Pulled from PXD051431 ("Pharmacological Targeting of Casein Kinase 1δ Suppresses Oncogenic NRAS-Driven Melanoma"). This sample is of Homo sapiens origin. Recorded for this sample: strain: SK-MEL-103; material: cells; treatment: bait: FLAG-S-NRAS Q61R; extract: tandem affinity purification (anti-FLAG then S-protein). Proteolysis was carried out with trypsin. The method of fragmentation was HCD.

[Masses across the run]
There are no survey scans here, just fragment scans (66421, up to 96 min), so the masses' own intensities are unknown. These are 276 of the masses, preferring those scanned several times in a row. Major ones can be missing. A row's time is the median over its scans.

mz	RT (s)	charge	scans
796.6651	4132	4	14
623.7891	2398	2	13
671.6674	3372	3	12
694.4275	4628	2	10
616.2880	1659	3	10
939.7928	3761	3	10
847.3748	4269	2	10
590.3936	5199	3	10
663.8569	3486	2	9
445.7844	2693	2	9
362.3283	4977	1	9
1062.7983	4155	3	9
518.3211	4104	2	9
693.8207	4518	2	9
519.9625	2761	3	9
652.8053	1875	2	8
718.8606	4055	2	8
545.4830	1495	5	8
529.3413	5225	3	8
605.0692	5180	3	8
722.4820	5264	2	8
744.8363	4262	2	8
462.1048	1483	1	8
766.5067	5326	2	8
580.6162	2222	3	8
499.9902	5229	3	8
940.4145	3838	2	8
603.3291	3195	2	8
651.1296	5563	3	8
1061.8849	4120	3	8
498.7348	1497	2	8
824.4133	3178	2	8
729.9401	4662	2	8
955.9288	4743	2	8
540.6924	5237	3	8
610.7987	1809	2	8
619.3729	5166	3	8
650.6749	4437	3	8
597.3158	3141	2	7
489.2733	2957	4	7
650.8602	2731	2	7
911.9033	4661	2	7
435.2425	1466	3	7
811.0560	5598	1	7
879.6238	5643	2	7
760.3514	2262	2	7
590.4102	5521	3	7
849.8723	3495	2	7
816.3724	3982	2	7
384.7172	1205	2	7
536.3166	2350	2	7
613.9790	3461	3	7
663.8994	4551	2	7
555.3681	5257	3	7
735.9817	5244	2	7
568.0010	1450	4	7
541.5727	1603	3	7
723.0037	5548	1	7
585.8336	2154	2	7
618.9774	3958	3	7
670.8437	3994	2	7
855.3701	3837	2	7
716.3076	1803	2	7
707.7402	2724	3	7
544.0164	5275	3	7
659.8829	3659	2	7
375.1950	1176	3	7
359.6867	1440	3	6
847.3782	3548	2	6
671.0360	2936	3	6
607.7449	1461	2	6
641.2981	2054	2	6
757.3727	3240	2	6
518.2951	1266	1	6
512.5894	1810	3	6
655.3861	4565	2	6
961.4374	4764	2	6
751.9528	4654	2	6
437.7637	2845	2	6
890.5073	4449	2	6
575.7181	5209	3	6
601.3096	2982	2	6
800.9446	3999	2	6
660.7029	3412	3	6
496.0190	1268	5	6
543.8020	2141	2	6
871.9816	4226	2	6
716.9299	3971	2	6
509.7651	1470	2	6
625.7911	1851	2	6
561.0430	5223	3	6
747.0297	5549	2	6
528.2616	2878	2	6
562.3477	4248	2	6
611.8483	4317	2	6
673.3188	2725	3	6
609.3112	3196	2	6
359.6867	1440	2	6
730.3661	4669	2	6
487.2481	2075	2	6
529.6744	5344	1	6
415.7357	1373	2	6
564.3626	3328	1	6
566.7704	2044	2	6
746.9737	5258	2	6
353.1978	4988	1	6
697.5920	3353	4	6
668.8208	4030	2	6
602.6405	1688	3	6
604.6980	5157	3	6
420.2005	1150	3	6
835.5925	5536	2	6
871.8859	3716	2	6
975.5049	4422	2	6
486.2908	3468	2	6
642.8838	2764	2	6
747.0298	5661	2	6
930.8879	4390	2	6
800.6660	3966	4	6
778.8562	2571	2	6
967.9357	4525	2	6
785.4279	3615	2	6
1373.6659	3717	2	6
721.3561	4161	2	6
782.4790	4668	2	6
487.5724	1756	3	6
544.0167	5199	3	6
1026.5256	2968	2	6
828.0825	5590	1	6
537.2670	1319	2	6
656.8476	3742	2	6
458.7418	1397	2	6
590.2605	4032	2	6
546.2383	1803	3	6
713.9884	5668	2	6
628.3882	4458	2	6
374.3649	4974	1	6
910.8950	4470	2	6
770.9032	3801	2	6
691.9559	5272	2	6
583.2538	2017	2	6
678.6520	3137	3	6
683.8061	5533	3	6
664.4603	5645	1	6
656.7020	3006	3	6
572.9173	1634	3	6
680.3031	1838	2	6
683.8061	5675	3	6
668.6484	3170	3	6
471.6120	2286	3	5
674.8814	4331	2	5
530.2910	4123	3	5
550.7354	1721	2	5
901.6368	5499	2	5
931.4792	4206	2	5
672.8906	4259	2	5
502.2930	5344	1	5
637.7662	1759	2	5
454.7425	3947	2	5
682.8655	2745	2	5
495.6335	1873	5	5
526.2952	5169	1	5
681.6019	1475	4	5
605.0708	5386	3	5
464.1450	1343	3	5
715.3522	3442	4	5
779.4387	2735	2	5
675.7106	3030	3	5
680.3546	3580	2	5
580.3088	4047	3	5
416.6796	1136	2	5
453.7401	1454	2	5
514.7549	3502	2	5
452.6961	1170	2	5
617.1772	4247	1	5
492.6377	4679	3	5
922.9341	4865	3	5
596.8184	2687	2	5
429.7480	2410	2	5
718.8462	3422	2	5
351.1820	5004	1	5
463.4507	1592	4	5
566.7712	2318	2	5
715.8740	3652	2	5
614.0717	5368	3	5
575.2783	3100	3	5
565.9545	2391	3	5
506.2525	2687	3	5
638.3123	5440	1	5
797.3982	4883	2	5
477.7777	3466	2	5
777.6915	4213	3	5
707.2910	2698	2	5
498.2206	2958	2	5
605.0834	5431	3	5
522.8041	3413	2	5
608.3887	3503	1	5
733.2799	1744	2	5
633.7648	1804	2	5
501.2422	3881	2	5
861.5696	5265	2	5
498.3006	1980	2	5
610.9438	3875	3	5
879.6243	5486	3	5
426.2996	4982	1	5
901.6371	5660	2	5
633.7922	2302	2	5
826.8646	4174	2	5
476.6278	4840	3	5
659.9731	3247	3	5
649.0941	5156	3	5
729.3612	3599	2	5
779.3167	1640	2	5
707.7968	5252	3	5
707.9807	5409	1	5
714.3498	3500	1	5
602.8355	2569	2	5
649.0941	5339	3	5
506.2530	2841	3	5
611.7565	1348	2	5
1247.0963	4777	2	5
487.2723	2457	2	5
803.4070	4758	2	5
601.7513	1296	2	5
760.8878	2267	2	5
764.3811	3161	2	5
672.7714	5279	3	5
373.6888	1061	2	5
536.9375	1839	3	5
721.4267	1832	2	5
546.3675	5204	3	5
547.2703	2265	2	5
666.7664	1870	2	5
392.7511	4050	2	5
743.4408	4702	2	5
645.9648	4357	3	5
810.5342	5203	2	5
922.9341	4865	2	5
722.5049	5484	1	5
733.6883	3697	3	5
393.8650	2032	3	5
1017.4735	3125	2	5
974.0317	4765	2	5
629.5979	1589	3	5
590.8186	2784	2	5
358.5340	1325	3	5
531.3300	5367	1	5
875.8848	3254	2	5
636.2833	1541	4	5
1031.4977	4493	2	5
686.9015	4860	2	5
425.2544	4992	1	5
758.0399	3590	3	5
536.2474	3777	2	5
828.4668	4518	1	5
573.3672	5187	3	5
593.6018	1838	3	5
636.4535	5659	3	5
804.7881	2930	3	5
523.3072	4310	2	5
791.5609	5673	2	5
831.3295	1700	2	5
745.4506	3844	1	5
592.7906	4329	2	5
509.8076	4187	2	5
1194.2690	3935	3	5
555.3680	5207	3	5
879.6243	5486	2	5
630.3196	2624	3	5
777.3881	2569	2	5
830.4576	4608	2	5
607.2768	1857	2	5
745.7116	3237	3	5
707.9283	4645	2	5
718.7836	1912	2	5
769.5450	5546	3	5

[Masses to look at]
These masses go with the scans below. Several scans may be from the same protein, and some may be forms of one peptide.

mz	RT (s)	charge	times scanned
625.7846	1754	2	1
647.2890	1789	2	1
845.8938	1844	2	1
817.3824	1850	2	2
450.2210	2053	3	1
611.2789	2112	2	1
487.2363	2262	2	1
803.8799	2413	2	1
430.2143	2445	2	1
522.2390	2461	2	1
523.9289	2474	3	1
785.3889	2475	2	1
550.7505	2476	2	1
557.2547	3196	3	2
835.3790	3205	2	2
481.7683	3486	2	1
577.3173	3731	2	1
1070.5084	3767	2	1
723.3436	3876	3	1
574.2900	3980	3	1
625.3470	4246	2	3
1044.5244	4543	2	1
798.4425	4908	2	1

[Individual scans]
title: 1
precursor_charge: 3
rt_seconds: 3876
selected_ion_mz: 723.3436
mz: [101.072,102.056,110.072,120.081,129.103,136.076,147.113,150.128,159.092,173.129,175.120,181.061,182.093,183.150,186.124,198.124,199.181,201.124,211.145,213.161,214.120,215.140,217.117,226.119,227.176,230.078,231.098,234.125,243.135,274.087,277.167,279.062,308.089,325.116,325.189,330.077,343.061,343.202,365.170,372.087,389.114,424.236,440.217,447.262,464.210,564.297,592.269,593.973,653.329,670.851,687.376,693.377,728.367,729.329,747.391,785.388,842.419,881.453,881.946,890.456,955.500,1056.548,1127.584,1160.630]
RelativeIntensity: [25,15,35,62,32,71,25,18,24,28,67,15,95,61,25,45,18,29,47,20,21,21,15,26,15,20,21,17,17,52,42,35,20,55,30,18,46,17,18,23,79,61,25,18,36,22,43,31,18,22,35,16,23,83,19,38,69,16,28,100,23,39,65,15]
Interpreted peaks:
175.120,y1 +R
464.210,y4 +SSD
592.269,y5 +Q
729.329,y6 +H
365.170,y6^2
842.419,y7 +L
955.500,y8 +L
1056.548,y9 +T
1127.584,y10 +A
564.297,y10^2
670.851,y12^2 +NV
728.367,y13^2 +D
785.388,y14^2 +N
890.456,y16^2 +PL
593.973,y16^3
274.087,b2 +(+27.99)-NM
389.114,b3 +D
881.453,y16-H2O^2
881.946,y16-NH3^2
372.087,b3-NH3
325.189,int. PLN
440.217,int. DPLN
653.329,int. PLNDNV
101.072,imm Q
110.072,imm H
Peptide matches:
1. (+27.99)-NMDPLNDNVATLLHQSSDR [0.85]

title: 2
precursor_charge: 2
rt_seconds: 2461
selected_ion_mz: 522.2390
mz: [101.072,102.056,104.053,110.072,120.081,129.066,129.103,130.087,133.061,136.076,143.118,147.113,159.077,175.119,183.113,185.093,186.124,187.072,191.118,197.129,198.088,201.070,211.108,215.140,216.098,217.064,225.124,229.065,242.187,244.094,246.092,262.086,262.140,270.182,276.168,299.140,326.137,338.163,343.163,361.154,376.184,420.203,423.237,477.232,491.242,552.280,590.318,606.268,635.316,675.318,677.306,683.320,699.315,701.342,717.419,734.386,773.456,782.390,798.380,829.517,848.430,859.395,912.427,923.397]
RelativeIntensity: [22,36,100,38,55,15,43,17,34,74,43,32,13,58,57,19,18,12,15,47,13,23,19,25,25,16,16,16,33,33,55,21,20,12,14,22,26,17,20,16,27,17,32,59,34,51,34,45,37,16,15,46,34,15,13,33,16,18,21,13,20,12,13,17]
Interpreted peaks:
175.119,y1 +R
276.168,y2 +T
423.237,y3 +F
552.280,y4 +E
699.315,y5 +M(+15.99)
798.380,y6 +V
912.427,y7 +N
246.092,b2 +MN
635.316,y5-CH4SO
734.386,y6-CH4SO
848.430,y7-CH4SO
229.065,b2-NH3
361.154,int. NVM(+15.99)
102.056,imm E
104.053,imm M
120.081,imm F
Peptide matches:
1. MNVM(+15.99)EFTR [0.85]
2. M(+15.99)NVMEFTR [0.10]
These differ only in where the modification sits.

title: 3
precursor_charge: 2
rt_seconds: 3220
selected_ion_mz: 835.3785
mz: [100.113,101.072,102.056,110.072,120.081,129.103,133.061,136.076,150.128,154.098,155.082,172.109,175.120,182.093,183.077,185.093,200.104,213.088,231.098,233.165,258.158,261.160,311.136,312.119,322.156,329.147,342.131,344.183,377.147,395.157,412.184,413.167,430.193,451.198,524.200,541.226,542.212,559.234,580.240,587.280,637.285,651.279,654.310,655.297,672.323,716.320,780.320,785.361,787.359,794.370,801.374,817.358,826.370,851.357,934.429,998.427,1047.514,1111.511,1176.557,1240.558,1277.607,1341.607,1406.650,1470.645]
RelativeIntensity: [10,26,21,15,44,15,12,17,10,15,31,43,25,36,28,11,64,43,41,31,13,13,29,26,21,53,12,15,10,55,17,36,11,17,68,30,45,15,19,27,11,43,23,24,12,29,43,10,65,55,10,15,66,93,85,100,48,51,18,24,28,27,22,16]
Interpreted peaks:
175.120,y1 +R
322.156,y2 +M(+15.99)
451.198,y3 +E
580.240,y4 +E
651.279,y5 +A
780.320,y6 +E
851.357,y7 +A
998.427,y8 +F
1111.511,y9 +L
1240.558,y10 +E
1341.607,y11 +T
1470.645,y12 +E
200.104,b2 +QA
329.147,b3 +E
430.193,b4 +T
559.234,b5 +E
672.323,b6 +L
258.158,y2-CH4SO
587.280,y5-CH4SO
716.320,y6-CH4SO
787.359,y7-CH4SO
934.429,y8-CH4SO
1047.514,y9-CH4SO
1176.557,y10-CH4SO
1277.607,y11-CH4SO
1406.650,y12-CH4SO
182.093,b2-H2O
183.077,b2-NH3
311.136,b3-H2O
312.119,b3-NH3
412.184,b4-H2O
413.167,b4-NH3
541.226,b5-H2O
542.212,b5-NH3
654.310,b6-H2O
655.297,b6-NH3
801.374,b7-H2O
101.072,a1
172.109,a2
826.370,precursor-H2O^2
213.088,int. ET-H2O
231.098,int. ET
233.165,int. LF-CO
261.160,int. LF
344.183,int. TEL
102.056,imm E
120.081,imm F
Peptide matches:
1. QAETELFAEAEEM(+15.99)R [0.99]

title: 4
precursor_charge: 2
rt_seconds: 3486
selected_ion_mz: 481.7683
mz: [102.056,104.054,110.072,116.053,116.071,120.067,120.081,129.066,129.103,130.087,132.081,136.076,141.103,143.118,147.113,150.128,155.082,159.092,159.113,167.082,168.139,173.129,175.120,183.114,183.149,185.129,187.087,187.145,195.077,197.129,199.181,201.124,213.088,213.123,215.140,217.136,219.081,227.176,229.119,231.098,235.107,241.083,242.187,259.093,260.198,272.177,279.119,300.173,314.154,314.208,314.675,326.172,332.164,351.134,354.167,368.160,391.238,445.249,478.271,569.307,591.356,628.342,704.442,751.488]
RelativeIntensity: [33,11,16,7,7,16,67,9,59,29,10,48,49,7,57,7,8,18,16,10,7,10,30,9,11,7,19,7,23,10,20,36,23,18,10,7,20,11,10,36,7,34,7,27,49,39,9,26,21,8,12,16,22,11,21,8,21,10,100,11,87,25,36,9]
Interpreted peaks:
147.113,y1 +K
260.198,y2 +L
391.238,y3 +M
478.271,y4 +S
591.356,y5 +L
704.442,y6 +I
259.093,b2 +EE
129.103,y1-H2O
130.087,y1-NH3
242.187,y2-H2O
241.083,b2-H2O
354.167,b3-H2O
102.056,a1
231.098,a2
314.154,int. LSM-H2O
314.208,int. ILS
332.164,int. LSM
445.249,int. ILSM
104.054,imm M
Peptide matches:
1. EEILSMLK [0.99]

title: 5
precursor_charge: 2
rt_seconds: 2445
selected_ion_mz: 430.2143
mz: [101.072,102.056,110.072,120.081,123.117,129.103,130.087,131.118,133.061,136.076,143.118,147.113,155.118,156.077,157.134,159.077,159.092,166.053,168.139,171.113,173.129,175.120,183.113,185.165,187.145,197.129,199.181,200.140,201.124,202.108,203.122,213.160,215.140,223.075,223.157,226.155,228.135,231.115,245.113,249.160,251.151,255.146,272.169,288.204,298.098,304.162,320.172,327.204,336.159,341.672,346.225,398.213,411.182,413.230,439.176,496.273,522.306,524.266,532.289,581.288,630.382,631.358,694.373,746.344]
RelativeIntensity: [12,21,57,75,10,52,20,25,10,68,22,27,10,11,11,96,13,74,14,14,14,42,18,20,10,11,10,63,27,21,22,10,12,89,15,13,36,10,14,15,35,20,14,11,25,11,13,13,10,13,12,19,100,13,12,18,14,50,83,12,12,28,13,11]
Interpreted peaks:
166.053,y1 +M(+15.99)
223.075,y2 +G
336.159,y3 +L
411.182,b3 +LC(+57.02)H
524.266,b4 +L
694.373,b6 +LG
102.056,y1-CH4SO
159.077,y2-CH4SO
522.306,y5-CH4SO
496.273,a4
398.213,precursor-CH4SO^2
110.072,imm H
Peptide matches:
1. LC(+57.02)HLLGM(+15.99) [0.98]

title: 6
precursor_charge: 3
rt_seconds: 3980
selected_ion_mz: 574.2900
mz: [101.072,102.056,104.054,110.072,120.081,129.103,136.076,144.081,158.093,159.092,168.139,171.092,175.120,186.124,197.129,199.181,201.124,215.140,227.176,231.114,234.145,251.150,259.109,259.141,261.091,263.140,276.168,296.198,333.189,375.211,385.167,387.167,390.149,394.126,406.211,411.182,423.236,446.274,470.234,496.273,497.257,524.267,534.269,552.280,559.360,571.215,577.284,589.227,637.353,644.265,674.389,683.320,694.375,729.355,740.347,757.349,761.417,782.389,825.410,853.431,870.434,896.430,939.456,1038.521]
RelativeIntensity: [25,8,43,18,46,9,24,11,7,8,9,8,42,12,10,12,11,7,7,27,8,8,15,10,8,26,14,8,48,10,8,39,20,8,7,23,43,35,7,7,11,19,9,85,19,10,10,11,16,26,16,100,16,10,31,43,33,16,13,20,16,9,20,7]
Against scan 2, this peptide measures about 677.38 Da heavier. The peaks in common include scan 2's y1, y2, y3 and y4.
Interpreted peaks:
175.120,y1 +R
276.168,y2 +T
423.236,y3 +F
552.280,y4 +E
683.320,y5 +M
782.389,y6 +V
896.430,y7 +N
411.182,b3 +LC(+57.02)H
524.267,b4 +L
637.353,b5 +L
694.375,b6 +G
825.410,b7 +M
939.456,b8 +N
470.234,b8^2
1038.521,b9 +V
158.093,y1-NH3
259.141,y2-NH3
406.211,y3-NH3
534.269,y4-H2O
496.273,a4
199.181,int. LL-CO
227.176,int. LL
251.150,int. HL
261.091,int. ME
102.056,imm E
104.054,imm M
110.072,imm H
120.081,imm F
Peptide matches:
1. LC(+57.02)HLLGMNVMEFTR [0.90]

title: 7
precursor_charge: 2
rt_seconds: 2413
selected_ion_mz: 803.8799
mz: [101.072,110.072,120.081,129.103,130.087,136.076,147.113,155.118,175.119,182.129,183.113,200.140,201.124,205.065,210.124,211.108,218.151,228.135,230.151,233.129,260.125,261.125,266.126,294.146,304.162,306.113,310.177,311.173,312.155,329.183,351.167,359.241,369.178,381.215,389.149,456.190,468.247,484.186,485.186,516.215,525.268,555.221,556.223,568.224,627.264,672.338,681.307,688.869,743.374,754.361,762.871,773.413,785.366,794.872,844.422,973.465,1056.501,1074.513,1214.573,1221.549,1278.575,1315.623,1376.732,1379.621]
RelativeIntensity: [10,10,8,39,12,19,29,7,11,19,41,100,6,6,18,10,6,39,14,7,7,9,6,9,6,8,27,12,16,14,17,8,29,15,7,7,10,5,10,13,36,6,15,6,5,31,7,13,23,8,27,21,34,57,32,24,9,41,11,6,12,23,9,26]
Interpreted peaks:
147.113,y1 +K
310.177,y2 +Y
381.215,y3 +A
468.247,y4 +S
525.268,y5 +G
672.338,y6 +F
743.374,y7 +A
844.422,y8 +T
973.465,y9 +E
1074.513,y10 +T
1221.549,y11 +M(+15.99)
1278.575,y12 +G
1379.621,y13 +T
228.135,b2 +QV
329.183,b3 +T
129.103,y1-H2O
130.087,y1-NH3
1056.501,y10-H2O
1214.573,y12-CH4SO
1315.623,y13-CH4SO
681.307,y13-H2O^2
210.124,b2-H2O
211.108,b2-NH3
311.173,b3-H2O
312.155,b3-NH3
369.178,b4-NH3
516.215,b5-NH3
101.072,a1
200.140,a2
794.872,precursor-H2O^2
183.113,int. VT-H2O
201.124,int. VT
205.065,int. GM(+15.99)
306.113,int. TGM(+15.99)
120.081,imm F
136.076,imm Y
Peptide matches:
1. QVTGM(+15.99)TETAFGSAYK [0.99]

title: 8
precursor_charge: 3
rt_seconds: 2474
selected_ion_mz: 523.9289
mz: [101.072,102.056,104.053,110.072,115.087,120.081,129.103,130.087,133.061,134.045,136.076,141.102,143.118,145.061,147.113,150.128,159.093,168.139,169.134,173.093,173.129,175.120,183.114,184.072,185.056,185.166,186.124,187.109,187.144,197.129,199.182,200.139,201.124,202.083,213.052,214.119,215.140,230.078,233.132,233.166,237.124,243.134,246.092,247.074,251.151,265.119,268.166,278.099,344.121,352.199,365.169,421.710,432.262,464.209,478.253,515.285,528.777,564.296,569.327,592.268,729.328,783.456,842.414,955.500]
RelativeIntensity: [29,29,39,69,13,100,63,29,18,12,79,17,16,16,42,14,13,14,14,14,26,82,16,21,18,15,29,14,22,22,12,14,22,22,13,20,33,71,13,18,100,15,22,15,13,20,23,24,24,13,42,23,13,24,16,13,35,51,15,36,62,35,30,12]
Compared with scan 1, the neutral mass is about 598.24 Da lighter. The peaks in common include that scan's y1, y4, y5, y6, y6^2, y7, y8 and y10^2.
Interpreted peaks:
175.120,y1 +R
464.209,y4 +SSD
592.268,y5 +Q
729.328,y6 +H
365.169,y6^2
842.414,y7 +L
421.710,y7^2
955.500,y8 +L
478.253,y8^2
528.777,y9^2 +T
564.296,y10^2 +A
230.078,b2 +ND
344.121,b3 +N
213.052,b2-NH3
202.083,a2
101.072,imm Q
110.072,imm H
Peptide matches:
1. NDNVATLLHQSSDR [0.99]

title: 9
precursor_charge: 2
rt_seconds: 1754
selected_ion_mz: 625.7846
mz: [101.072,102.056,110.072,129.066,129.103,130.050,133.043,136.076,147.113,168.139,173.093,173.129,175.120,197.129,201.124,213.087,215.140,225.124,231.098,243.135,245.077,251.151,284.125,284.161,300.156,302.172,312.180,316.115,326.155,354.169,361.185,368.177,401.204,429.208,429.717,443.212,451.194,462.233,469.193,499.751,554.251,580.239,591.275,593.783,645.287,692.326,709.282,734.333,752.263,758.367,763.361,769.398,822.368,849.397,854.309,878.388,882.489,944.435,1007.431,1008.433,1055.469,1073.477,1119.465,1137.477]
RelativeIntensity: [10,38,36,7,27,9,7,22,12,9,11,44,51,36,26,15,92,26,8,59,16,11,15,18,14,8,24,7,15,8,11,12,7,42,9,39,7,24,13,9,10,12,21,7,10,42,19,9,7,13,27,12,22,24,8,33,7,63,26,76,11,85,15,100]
Interpreted peaks:
175.120,y1 +R
451.194,y3 +M(+15.99)E
580.239,y4 +E
709.282,y5 +E
822.368,y6 +L
1008.433,y8 +GE
243.135,b2 +VE(+14.02)
300.156,b3 +G
645.287,y5-CH4SO
758.367,y6-CH4SO
944.435,y8-CH4SO
225.124,b2-H2O
215.140,a2
593.783,precursor-CH4SO^2
443.212,int. E(+14.02)GEL
102.056,imm E
Peptide matches:
1. VE(+14.02)GELEEM(+15.99)ER [0.25]

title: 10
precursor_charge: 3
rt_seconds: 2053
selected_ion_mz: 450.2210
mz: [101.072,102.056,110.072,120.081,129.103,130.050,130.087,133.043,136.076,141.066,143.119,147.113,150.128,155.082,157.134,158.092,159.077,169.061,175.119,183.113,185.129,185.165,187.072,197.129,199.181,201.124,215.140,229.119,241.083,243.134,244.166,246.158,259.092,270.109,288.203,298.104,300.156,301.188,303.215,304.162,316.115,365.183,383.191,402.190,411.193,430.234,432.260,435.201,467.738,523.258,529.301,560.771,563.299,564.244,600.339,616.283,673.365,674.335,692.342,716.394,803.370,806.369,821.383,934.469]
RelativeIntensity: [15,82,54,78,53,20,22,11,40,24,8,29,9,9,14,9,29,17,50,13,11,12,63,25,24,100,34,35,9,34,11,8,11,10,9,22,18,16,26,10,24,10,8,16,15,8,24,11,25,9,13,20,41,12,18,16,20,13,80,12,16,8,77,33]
Interpreted peaks:
147.113,y1 +K
303.215,y2 +R
432.260,y3 +E
563.299,y4 +M
692.342,y5 +E
821.383,y6 +E
411.193,y6^2
934.469,y7 +L
467.738,y7^2
560.771,y9^2 +GE
229.119,b2 +VE
129.103,y1-H2O
130.087,y1-NH3
674.335,y5-H2O
803.370,y6-H2O
402.190,y6-H2O^2
523.258,y8-H2O^2
616.283,y10-H2O^2
201.124,a2
298.104,int. EGE-H2O
300.156,int. GEL
316.115,int. EGE
102.056,imm E
Peptide matches:
1. VEGELEEMERK [0.99]

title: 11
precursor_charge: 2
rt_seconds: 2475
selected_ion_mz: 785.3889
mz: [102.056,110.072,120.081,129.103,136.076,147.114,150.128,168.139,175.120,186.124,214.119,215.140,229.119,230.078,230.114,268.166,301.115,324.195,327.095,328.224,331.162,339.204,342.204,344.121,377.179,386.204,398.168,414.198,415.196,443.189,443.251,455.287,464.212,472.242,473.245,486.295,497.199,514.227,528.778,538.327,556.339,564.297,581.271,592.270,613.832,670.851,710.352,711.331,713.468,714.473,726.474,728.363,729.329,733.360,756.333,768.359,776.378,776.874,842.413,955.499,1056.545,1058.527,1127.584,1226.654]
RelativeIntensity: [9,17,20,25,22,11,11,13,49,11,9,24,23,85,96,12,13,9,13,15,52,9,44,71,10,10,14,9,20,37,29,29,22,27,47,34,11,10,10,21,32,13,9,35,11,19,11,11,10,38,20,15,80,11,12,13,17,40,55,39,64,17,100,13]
The same neutral mass as scan 8, at another charge and at about the same time. The peaks in common include that scan's y1, y4, y5, y6, y7, y8, y9^2 and y10^2.
Interpreted peaks:
175.120,y1 +R
377.179,y3 +SD
464.212,y4 +S
592.270,y5 +Q
729.329,y6 +H
842.413,y7 +L
955.499,y8 +L
1056.545,y9 +T
528.778,y9^2
1127.584,y10 +A
564.297,y10^2
1226.654,y11 +V
613.832,y11^2
670.851,y12^2 +N
230.078,b2 +ND
344.121,b3 +N
443.189,b4 +V
514.227,b5 +A
728.363,b7 +TL
327.095,b3-NH3
497.199,b5-NH3
710.352,b7-H2O
711.331,b7-NH3
415.196,a4
776.378,precursor-H2O^2
776.874,precursor-NH3^2
186.124,int. NV-CO
214.119,int. NV
215.140,int. TL
328.224,int. TLL
386.204,int. NVAT
110.072,imm H
Peptide matches:
1. NDNVATLLHQSSDR [0.99]

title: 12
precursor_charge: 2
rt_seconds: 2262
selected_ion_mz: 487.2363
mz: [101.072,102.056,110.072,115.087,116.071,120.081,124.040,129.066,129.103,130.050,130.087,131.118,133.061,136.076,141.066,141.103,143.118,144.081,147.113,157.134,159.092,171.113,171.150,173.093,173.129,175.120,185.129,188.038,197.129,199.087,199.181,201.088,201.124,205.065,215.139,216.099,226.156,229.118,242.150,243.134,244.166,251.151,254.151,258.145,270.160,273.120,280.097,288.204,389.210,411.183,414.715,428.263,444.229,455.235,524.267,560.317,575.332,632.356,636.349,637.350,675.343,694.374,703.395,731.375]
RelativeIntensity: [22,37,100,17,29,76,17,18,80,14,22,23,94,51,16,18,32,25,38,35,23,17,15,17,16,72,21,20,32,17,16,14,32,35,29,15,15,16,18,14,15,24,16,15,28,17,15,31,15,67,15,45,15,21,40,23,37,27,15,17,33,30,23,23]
Compared with scan 5, this peptide measures about 114.04 Da heavier. Shared peaks include that scan's b3, b4 and b6. Shifted by that mass: scan 5's y1 to 280.097 (y2 here).
Interpreted peaks:
133.061,y1 +N
280.097,y2 +M(+15.99)
411.183,b3 +LC(+57.02)H
524.267,b4 +L
637.350,b5 +L
694.374,b6 +G
216.099,y2-CH4SO
273.120,y3-CH4SO
636.349,y6-CH4SO
455.235,precursor-CH4SO^2
110.072,imm H
Peptide matches:
1. LC(+57.02)HLLGM(+15.99)N [0.98]

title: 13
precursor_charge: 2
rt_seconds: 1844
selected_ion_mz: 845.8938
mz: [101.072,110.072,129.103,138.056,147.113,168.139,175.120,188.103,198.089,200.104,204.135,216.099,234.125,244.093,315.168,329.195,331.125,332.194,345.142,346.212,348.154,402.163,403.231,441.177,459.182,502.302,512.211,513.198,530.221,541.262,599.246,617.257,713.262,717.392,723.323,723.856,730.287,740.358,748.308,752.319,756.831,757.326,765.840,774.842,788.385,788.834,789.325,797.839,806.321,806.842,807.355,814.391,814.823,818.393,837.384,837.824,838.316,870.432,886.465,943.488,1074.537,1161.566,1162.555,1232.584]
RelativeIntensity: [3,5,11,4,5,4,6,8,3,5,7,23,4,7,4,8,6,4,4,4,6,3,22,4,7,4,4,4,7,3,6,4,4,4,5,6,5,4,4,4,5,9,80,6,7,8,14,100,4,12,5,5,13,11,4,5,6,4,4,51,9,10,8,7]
Interpreted peaks: -
Peptide matches: no peptide assigned

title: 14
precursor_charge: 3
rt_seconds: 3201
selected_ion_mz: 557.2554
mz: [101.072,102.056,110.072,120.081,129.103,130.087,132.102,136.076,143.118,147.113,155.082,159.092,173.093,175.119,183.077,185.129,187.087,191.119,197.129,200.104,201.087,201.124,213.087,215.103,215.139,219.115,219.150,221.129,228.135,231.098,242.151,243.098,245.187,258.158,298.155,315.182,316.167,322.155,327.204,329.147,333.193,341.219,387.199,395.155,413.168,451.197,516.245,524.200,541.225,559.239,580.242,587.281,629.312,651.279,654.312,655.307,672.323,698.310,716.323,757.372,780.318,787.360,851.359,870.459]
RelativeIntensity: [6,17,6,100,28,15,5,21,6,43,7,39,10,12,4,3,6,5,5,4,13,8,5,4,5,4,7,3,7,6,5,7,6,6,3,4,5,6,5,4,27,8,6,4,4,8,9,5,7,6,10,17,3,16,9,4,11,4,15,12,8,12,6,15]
The same neutral mass as scan 3, at another charge and at about the same time. Shared peaks include scan 3's b6, y1, y2, y3, y4, y5, y6 and y7.
Interpreted peaks:
175.119,y1 +R
322.155,y2 +M(+15.99)
451.197,y3 +E
580.242,y4 +E
651.279,y5 +A
780.318,y6 +E
851.359,y7 +A
200.104,b2 +QA
329.147,b3 +E
559.239,b5 +TE
672.323,b6 +L
258.158,y2-CH4SO
387.199,y3-CH4SO
516.245,y4-CH4SO
587.281,y5-CH4SO
716.323,y6-CH4SO
787.360,y7-CH4SO
183.077,b2-NH3
413.168,b4-NH3
541.225,b5-H2O
654.312,b6-H2O
101.072,a1
102.056,imm E
120.081,imm F
Peptide matches:
1. QAETELFAEAEEM(+15.99)R [0.99]

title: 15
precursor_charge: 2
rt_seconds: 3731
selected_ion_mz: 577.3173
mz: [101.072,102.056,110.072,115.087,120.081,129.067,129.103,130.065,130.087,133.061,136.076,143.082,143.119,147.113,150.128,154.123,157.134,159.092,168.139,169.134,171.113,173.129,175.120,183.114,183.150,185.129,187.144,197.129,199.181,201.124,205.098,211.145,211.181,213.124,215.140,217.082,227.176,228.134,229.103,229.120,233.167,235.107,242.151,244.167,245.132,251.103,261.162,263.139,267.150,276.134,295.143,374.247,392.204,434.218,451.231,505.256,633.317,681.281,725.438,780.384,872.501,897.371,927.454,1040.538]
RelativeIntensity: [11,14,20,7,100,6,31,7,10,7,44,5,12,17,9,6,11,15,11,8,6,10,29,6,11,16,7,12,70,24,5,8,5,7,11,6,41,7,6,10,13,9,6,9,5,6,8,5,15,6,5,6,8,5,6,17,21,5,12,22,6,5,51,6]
Interpreted peaks:
175.120,y1 +R
434.218,y3 +VC(+57.02)
505.256,y4 +A
633.317,y5 +Q
780.384,y6 +F
927.454,y7 +F
1040.538,y8 +I
227.176,b2 +II
374.247,b3 +F
199.181,a2
143.119,int. AV-CO
171.113,int. AV
233.167,int. IF-CO
261.162,int. IF
267.150,int. FF-CO
276.134,int. FQ
295.143,int. FF
101.072,imm Q
120.081,imm F
Peptide matches:
1. IIFFQAVC(+57.02)R [0.99]

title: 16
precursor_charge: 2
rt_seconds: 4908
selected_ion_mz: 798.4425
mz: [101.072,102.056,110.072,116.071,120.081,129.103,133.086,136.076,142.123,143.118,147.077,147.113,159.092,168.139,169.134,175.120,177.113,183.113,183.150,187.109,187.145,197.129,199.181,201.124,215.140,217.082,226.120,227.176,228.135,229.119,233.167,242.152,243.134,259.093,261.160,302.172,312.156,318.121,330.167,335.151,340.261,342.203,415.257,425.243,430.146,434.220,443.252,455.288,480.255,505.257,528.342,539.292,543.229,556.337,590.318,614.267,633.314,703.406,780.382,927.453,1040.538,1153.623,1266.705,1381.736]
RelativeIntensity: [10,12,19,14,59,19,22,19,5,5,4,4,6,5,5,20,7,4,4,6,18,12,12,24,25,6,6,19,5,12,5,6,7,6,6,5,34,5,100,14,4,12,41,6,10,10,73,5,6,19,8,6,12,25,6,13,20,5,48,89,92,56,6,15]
Against scan 15, the neutral mass is about 442.25 Da heavier. The peaks in common include that scan's y1, y3, y4, y5, y6, y7 and y8.
Interpreted peaks:
175.120,y1 +R
335.151,y2 +C(+57.02)
434.220,y3 +V
505.257,y4 +A
633.314,y5 +Q
780.382,y6 +F
927.453,y7 +F
1040.538,y8 +I
1153.623,y9 +I
1266.705,y10 +I
1381.736,y11 +D
215.140,b2 +IT
330.167,b3 +D
443.252,b4 +I
556.337,b5 +I
318.121,y2-NH3
197.129,b2-H2O
312.156,b3-H2O
425.243,b4-H2O
187.145,a2
302.172,a3
415.257,a4
528.342,a5
199.181,int. II-CO
201.124,int. DI-CO
217.082,int. TD
227.176,int. II
229.119,int. DI
233.167,int. IF-CO
261.160,int. IF
340.261,int. III
342.203,int. DII
455.288,int. DIII
101.072,imm Q
120.081,imm F
Peptide matches:
1. ITDIIIFFQAVC(+57.02)R [0.99]

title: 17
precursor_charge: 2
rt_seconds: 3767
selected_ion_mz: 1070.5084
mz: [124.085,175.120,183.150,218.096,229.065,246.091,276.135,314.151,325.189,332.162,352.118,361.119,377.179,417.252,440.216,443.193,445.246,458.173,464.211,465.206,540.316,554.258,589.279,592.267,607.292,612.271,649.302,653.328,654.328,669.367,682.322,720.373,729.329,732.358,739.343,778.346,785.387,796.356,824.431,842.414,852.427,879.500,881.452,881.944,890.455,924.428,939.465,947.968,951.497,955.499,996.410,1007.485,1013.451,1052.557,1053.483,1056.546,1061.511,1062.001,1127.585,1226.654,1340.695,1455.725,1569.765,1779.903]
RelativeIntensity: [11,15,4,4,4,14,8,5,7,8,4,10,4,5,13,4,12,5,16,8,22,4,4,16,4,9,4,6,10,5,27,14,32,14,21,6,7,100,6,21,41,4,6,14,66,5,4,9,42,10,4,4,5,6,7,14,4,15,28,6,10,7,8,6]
Against scan 1, this peptide measures about 28.01 Da lighter. The peaks in common include scan 1's y5, y6, y7, y8, y9, y10, y14^2 and y16^2.
Interpreted peaks:
175.120,y1 +R
377.179,y3 +SD
464.211,y4 +S
592.267,y5 +Q
729.329,y6 +H
842.414,y7 +L
955.499,y8 +L
1056.546,y9 +T
1127.585,y10 +A
1226.654,y11 +V
1340.695,y12 +N
1455.725,y13 +D
1569.765,y14 +N
785.387,y14^2
1779.903,y16 +PL
890.455,y16^2
947.968,y17^2 +D
246.091,b2 +NM
361.119,b3 +D
458.173,b4 +P
881.452,y16-H2O^2
881.944,y16-NH3^2
229.065,b2-NH3
996.410,b9-NH3
218.096,a2
1061.511,precursor-H2O^2
1062.001,precursor-NH3^2
325.189,int. PLN
440.216,int. DPLN
443.193,int. NDNV
554.258,int. PLNDN
653.328,int. PLNDNV
Peptide matches:
1. NMDPLNDNVATLLHQSSDR [0.99]

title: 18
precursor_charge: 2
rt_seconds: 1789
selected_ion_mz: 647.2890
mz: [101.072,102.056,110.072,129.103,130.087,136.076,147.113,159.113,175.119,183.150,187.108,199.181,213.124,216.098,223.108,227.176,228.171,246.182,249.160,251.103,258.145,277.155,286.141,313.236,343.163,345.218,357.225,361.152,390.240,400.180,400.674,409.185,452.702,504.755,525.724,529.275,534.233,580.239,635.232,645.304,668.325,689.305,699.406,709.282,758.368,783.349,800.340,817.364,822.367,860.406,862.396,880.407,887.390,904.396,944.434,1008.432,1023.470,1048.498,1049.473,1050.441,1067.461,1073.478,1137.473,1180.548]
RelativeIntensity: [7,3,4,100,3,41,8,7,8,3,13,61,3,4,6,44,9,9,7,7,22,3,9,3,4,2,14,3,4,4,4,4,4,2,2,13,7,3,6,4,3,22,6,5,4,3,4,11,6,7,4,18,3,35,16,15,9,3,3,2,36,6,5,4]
Interpreted peaks:
175.119,y1 +R
580.239,y4 +EM(+15.99)E
709.282,y5 +E
822.367,y6 +L
1008.432,y8 +GE
1137.473,y9 +E
286.141,b2 +(+57.02)-VE
343.163,b3 +G
758.368,y6-CH4SO
944.434,y8-CH4SO
1073.478,y9-CH4SO
129.103,a1
258.145,a2
102.056,imm E
Peptide matches:
1. (+57.02)-VEGELEEM(+15.99)ER [0.75]

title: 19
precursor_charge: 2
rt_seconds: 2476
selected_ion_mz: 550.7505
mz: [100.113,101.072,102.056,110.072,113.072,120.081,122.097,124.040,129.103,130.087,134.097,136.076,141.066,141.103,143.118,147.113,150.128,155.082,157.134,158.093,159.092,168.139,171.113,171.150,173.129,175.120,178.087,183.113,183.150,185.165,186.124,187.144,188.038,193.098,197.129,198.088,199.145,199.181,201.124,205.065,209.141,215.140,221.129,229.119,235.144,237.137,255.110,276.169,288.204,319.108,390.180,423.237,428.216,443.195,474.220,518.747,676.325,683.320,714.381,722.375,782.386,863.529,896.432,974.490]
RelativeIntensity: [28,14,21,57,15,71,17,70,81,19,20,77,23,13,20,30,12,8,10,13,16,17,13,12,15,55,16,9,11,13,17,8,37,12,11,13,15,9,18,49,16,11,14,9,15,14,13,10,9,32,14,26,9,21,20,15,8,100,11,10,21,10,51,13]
Relative to scan 2, the neutral mass is about 57.02 Da heavier. The peaks in common include scan 2's y1, y2 and y3.
Interpreted peaks:
175.120,y1 +R
276.169,y2 +T
423.237,y3 +F
683.320,y5 +ME
782.386,y6 +V
896.432,y7 +N
205.065,b2 +GM(+15.99)
319.108,b3 +N
158.093,y1-NH3
141.066,b2-CH4SO
255.110,b3-CH4SO
518.747,precursor-CH4SO^2
102.056,imm E
120.081,imm F
Peptide matches:
1. GM(+15.99)NVMEFTR [0.99]

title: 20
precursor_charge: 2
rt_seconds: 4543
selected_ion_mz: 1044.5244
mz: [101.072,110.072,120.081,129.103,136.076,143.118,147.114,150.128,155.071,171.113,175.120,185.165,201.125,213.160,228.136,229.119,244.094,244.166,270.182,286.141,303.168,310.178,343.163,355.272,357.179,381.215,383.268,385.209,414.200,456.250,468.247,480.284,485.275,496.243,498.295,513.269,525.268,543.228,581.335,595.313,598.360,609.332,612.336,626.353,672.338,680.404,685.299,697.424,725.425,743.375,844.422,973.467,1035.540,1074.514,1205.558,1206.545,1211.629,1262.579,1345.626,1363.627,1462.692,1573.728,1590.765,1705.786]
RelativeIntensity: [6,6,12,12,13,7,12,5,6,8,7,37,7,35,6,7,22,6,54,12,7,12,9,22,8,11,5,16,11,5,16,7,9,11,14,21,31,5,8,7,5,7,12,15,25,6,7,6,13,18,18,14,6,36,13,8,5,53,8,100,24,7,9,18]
Compared with scan 7, the neutral mass is about 481.29 Da heavier. The peaks in common include that scan's y3, y4, y5, y6, y7, y8, y9 and y10.
Interpreted peaks:
147.114,y1 +K
310.178,y2 +Y
381.215,y3 +A
468.247,y4 +S
525.268,y5 +G
672.338,y6 +F
743.375,y7 +A
844.422,y8 +T
973.467,y9 +E
1074.514,y10 +T
1205.558,y11 +M
1262.579,y12 +G
1363.627,y13 +T
1462.692,y14 +V
1590.765,y15 +Q
1705.786,y16 +D
213.160,b2 +IV
270.182,b3 +G
383.268,b4 +L
498.295,b5 +D
626.353,b6 +Q
725.425,b7 +V
129.103,y1-H2O
1345.626,y13-H2O
1573.728,y15-NH3
480.284,b5-H2O
609.332,b6-NH3
185.165,a2
355.272,a4
598.360,a6
697.424,a7
143.118,int. GL-CO
171.113,int. GL
201.125,int. VT
228.136,int. QV
229.119,int. LD
244.094,int. DQ
286.141,int. GLD
343.163,int. DQV
357.179,int. LDQ
385.209,int. VGLD
414.200,int. GLDQ
456.250,int. LDQV
101.072,imm Q
120.081,imm F
136.076,imm Y
Peptide matches:
1. IVGLDQVTGMTETAFGSAYK [0.99]

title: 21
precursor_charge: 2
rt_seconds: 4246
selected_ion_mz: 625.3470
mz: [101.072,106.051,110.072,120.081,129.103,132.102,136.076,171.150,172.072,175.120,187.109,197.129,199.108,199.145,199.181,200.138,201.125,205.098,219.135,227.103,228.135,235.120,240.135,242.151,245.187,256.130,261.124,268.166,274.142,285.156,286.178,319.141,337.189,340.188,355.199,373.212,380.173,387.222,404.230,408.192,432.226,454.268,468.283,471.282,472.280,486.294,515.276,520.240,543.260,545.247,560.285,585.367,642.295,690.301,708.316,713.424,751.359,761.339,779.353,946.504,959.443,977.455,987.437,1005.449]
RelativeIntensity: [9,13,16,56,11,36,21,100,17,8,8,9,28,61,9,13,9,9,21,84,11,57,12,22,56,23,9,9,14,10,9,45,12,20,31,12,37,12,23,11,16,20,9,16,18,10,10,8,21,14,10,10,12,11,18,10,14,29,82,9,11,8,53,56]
Interpreted peaks:
106.051,y1 +S
219.135,y2 +I
199.145,b2 +VV
286.178,b3 +S
373.212,b4 +S
472.280,b5 +V
585.367,b6 +L
713.424,b7 +Q
201.125,y2-H2O
520.240,y5-NH3
946.504,y9-H2O
268.166,b3-H2O
355.199,b4-H2O
454.268,b5-H2O
171.150,a2
256.130,int. VSS-H2O
274.142,int. VSS
285.156,int. GNI
319.141,int. FGN
432.226,int. FGNI
101.072,imm Q
120.081,imm F
Peptide matches:
1. VVSSVLQFGNIS [0.99]

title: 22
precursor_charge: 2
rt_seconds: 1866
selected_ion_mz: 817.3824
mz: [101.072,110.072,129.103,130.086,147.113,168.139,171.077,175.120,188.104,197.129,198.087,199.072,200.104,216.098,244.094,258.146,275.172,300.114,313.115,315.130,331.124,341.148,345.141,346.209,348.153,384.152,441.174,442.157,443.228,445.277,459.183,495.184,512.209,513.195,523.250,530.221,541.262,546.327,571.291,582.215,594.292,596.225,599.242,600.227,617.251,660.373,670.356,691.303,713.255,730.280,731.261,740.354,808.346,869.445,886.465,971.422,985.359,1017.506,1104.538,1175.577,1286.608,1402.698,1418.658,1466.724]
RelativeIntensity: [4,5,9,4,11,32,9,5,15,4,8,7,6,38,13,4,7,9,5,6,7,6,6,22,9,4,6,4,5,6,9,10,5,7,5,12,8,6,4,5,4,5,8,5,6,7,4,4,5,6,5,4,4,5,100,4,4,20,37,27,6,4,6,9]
Interpreted peaks:
147.113,y1 +K
275.172,y2 +Q
346.209,y3 +A
445.277,y4 +V
546.327,y5 +T
660.373,y6 +N
886.465,y8 +PE
1017.506,y9 +M
1104.538,y10 +S
1175.577,y11 +A
1418.658,y13 +DQ
216.098,b2 +NT
331.124,b3 +D
459.183,b4 +Q
530.221,b5 +A
617.251,b6 +S
129.103,y1-H2O
130.086,y1-NH3
258.146,y2-NH3
869.445,y8-NH3
1286.608,y12-NH3
198.087,b2-H2O
199.072,b2-NH3
313.115,b3-H2O
441.174,b4-H2O
442.157,b4-NH3
512.209,b5-H2O
513.195,b5-NH3
599.242,b6-H2O
600.227,b6-NH3
730.280,b7-H2O
731.261,b7-NH3
188.104,a2
200.104,int. QA
244.094,int. DQ
315.130,int. DQA
341.148,int. PEN
345.141,int. TDQ
541.262,int. PENTV
101.072,imm Q
Peptide matches:
1. NTDQASMPENTVAQK [0.99]

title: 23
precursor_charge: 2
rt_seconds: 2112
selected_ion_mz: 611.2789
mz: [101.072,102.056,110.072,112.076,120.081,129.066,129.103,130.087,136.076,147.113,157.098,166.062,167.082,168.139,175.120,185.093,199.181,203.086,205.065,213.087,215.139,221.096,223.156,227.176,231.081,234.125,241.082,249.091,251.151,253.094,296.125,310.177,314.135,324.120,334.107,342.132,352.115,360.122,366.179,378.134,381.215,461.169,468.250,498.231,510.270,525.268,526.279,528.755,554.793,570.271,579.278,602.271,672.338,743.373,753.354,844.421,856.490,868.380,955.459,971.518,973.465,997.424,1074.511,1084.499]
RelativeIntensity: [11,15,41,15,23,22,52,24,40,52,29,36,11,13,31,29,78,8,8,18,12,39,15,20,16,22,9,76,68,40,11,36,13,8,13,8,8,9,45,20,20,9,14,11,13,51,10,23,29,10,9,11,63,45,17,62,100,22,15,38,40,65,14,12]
Compared with scan 7, the neutral mass is about 385.20 Da lighter. Recurring here: that scan's y3, y4, y5, y6, y7, y8, y9 and y10.
Interpreted peaks:
147.113,y1 +K
310.177,y2 +Y
381.215,y3 +A
468.250,y4 +S
525.268,y5 +G
672.338,y6 +F
743.373,y7 +A
844.421,y8 +T
973.465,y9 +E
1074.511,y10 +T
249.091,b2 +M(+15.99)T
378.134,b3 +E
129.103,y1-H2O
130.087,y1-NH3
955.459,y9-H2O
528.755,y10-H2O^2
185.093,b2-CH4SO
231.081,b2-H2O
314.135,b3-CH4SO
360.122,b3-H2O
461.169,b4-H2O
221.096,a2
579.278,precursor-CH4SO^2
602.271,precursor-H2O^2
102.056,imm E
120.081,imm F
136.076,imm Y
Peptide matches:
1. M(+15.99)TETAFGSAYK [0.99]

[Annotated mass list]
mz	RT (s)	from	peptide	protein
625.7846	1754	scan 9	VE(+14.02)GELEEM(+15.99)ER (only a guess)	MYH10, if the peptide is right
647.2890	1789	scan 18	(+57.02)-VEGELEEM(+15.99)ER (uncertain)	MYH10, if the peptide is right
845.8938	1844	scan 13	unknown	-
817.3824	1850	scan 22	NTDQASMPENTVAQK	MYH10
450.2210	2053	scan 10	VEGELEEMERK	MYH10
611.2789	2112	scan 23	M(+15.99)TETAFGSAYK	MYH10
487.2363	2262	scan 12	LC(+57.02)HLLGM(+15.99)N	MYH10
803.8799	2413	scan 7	QVTGM(+15.99)TETAFGSAYK	MYH10
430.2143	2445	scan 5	LC(+57.02)HLLGM(+15.99)	MYH10 (or a close relative)
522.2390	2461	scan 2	MNVM(+15.99)EFTR (site uncertain)	MYH10
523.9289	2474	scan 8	NDNVATLLHQSSDR	MYH10
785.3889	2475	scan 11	NDNVATLLHQSSDR	MYH10
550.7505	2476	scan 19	GM(+15.99)NVMEFTR	MYH10
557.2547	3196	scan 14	QAETELFAEAEEM(+15.99)R	MYH10
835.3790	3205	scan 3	QAETELFAEAEEM(+15.99)R	MYH10
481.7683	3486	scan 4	EEILSMLK	MYH10
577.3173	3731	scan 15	IIFFQAVC(+57.02)R	MYH10
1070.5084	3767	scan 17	NMDPLNDNVATLLHQSSDR	MYH10
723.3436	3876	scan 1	(+27.99)-NMDPLNDNVATLLHQSSDR	MYH10
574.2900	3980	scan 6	LC(+57.02)HLLGMNVMEFTR	MYH10
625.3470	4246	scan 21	VVSSVLQFGNIS	MYH10
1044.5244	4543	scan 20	IVGLDQVTGMTETAFGSAYK	MYH10
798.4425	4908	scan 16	ITDIIIFFQAVC(+57.02)R	MYH10

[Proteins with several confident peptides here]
- Scans 1, 2, 3, 4, 5, 6, 7, 8, 10, 11, 12, 14, 15, 16, 17, 19, 20, 21, 22 and 23: 17 peptides of Myosin-10 (MYH10, P35580). These scans cover residues 341-360, 366-394, 595-613, 625-644, 786-798, 871-881 and 897-910 of its 1976 residues. 1 of the peptides could also come from a close relative. Scans 9 and 18 may belong here too.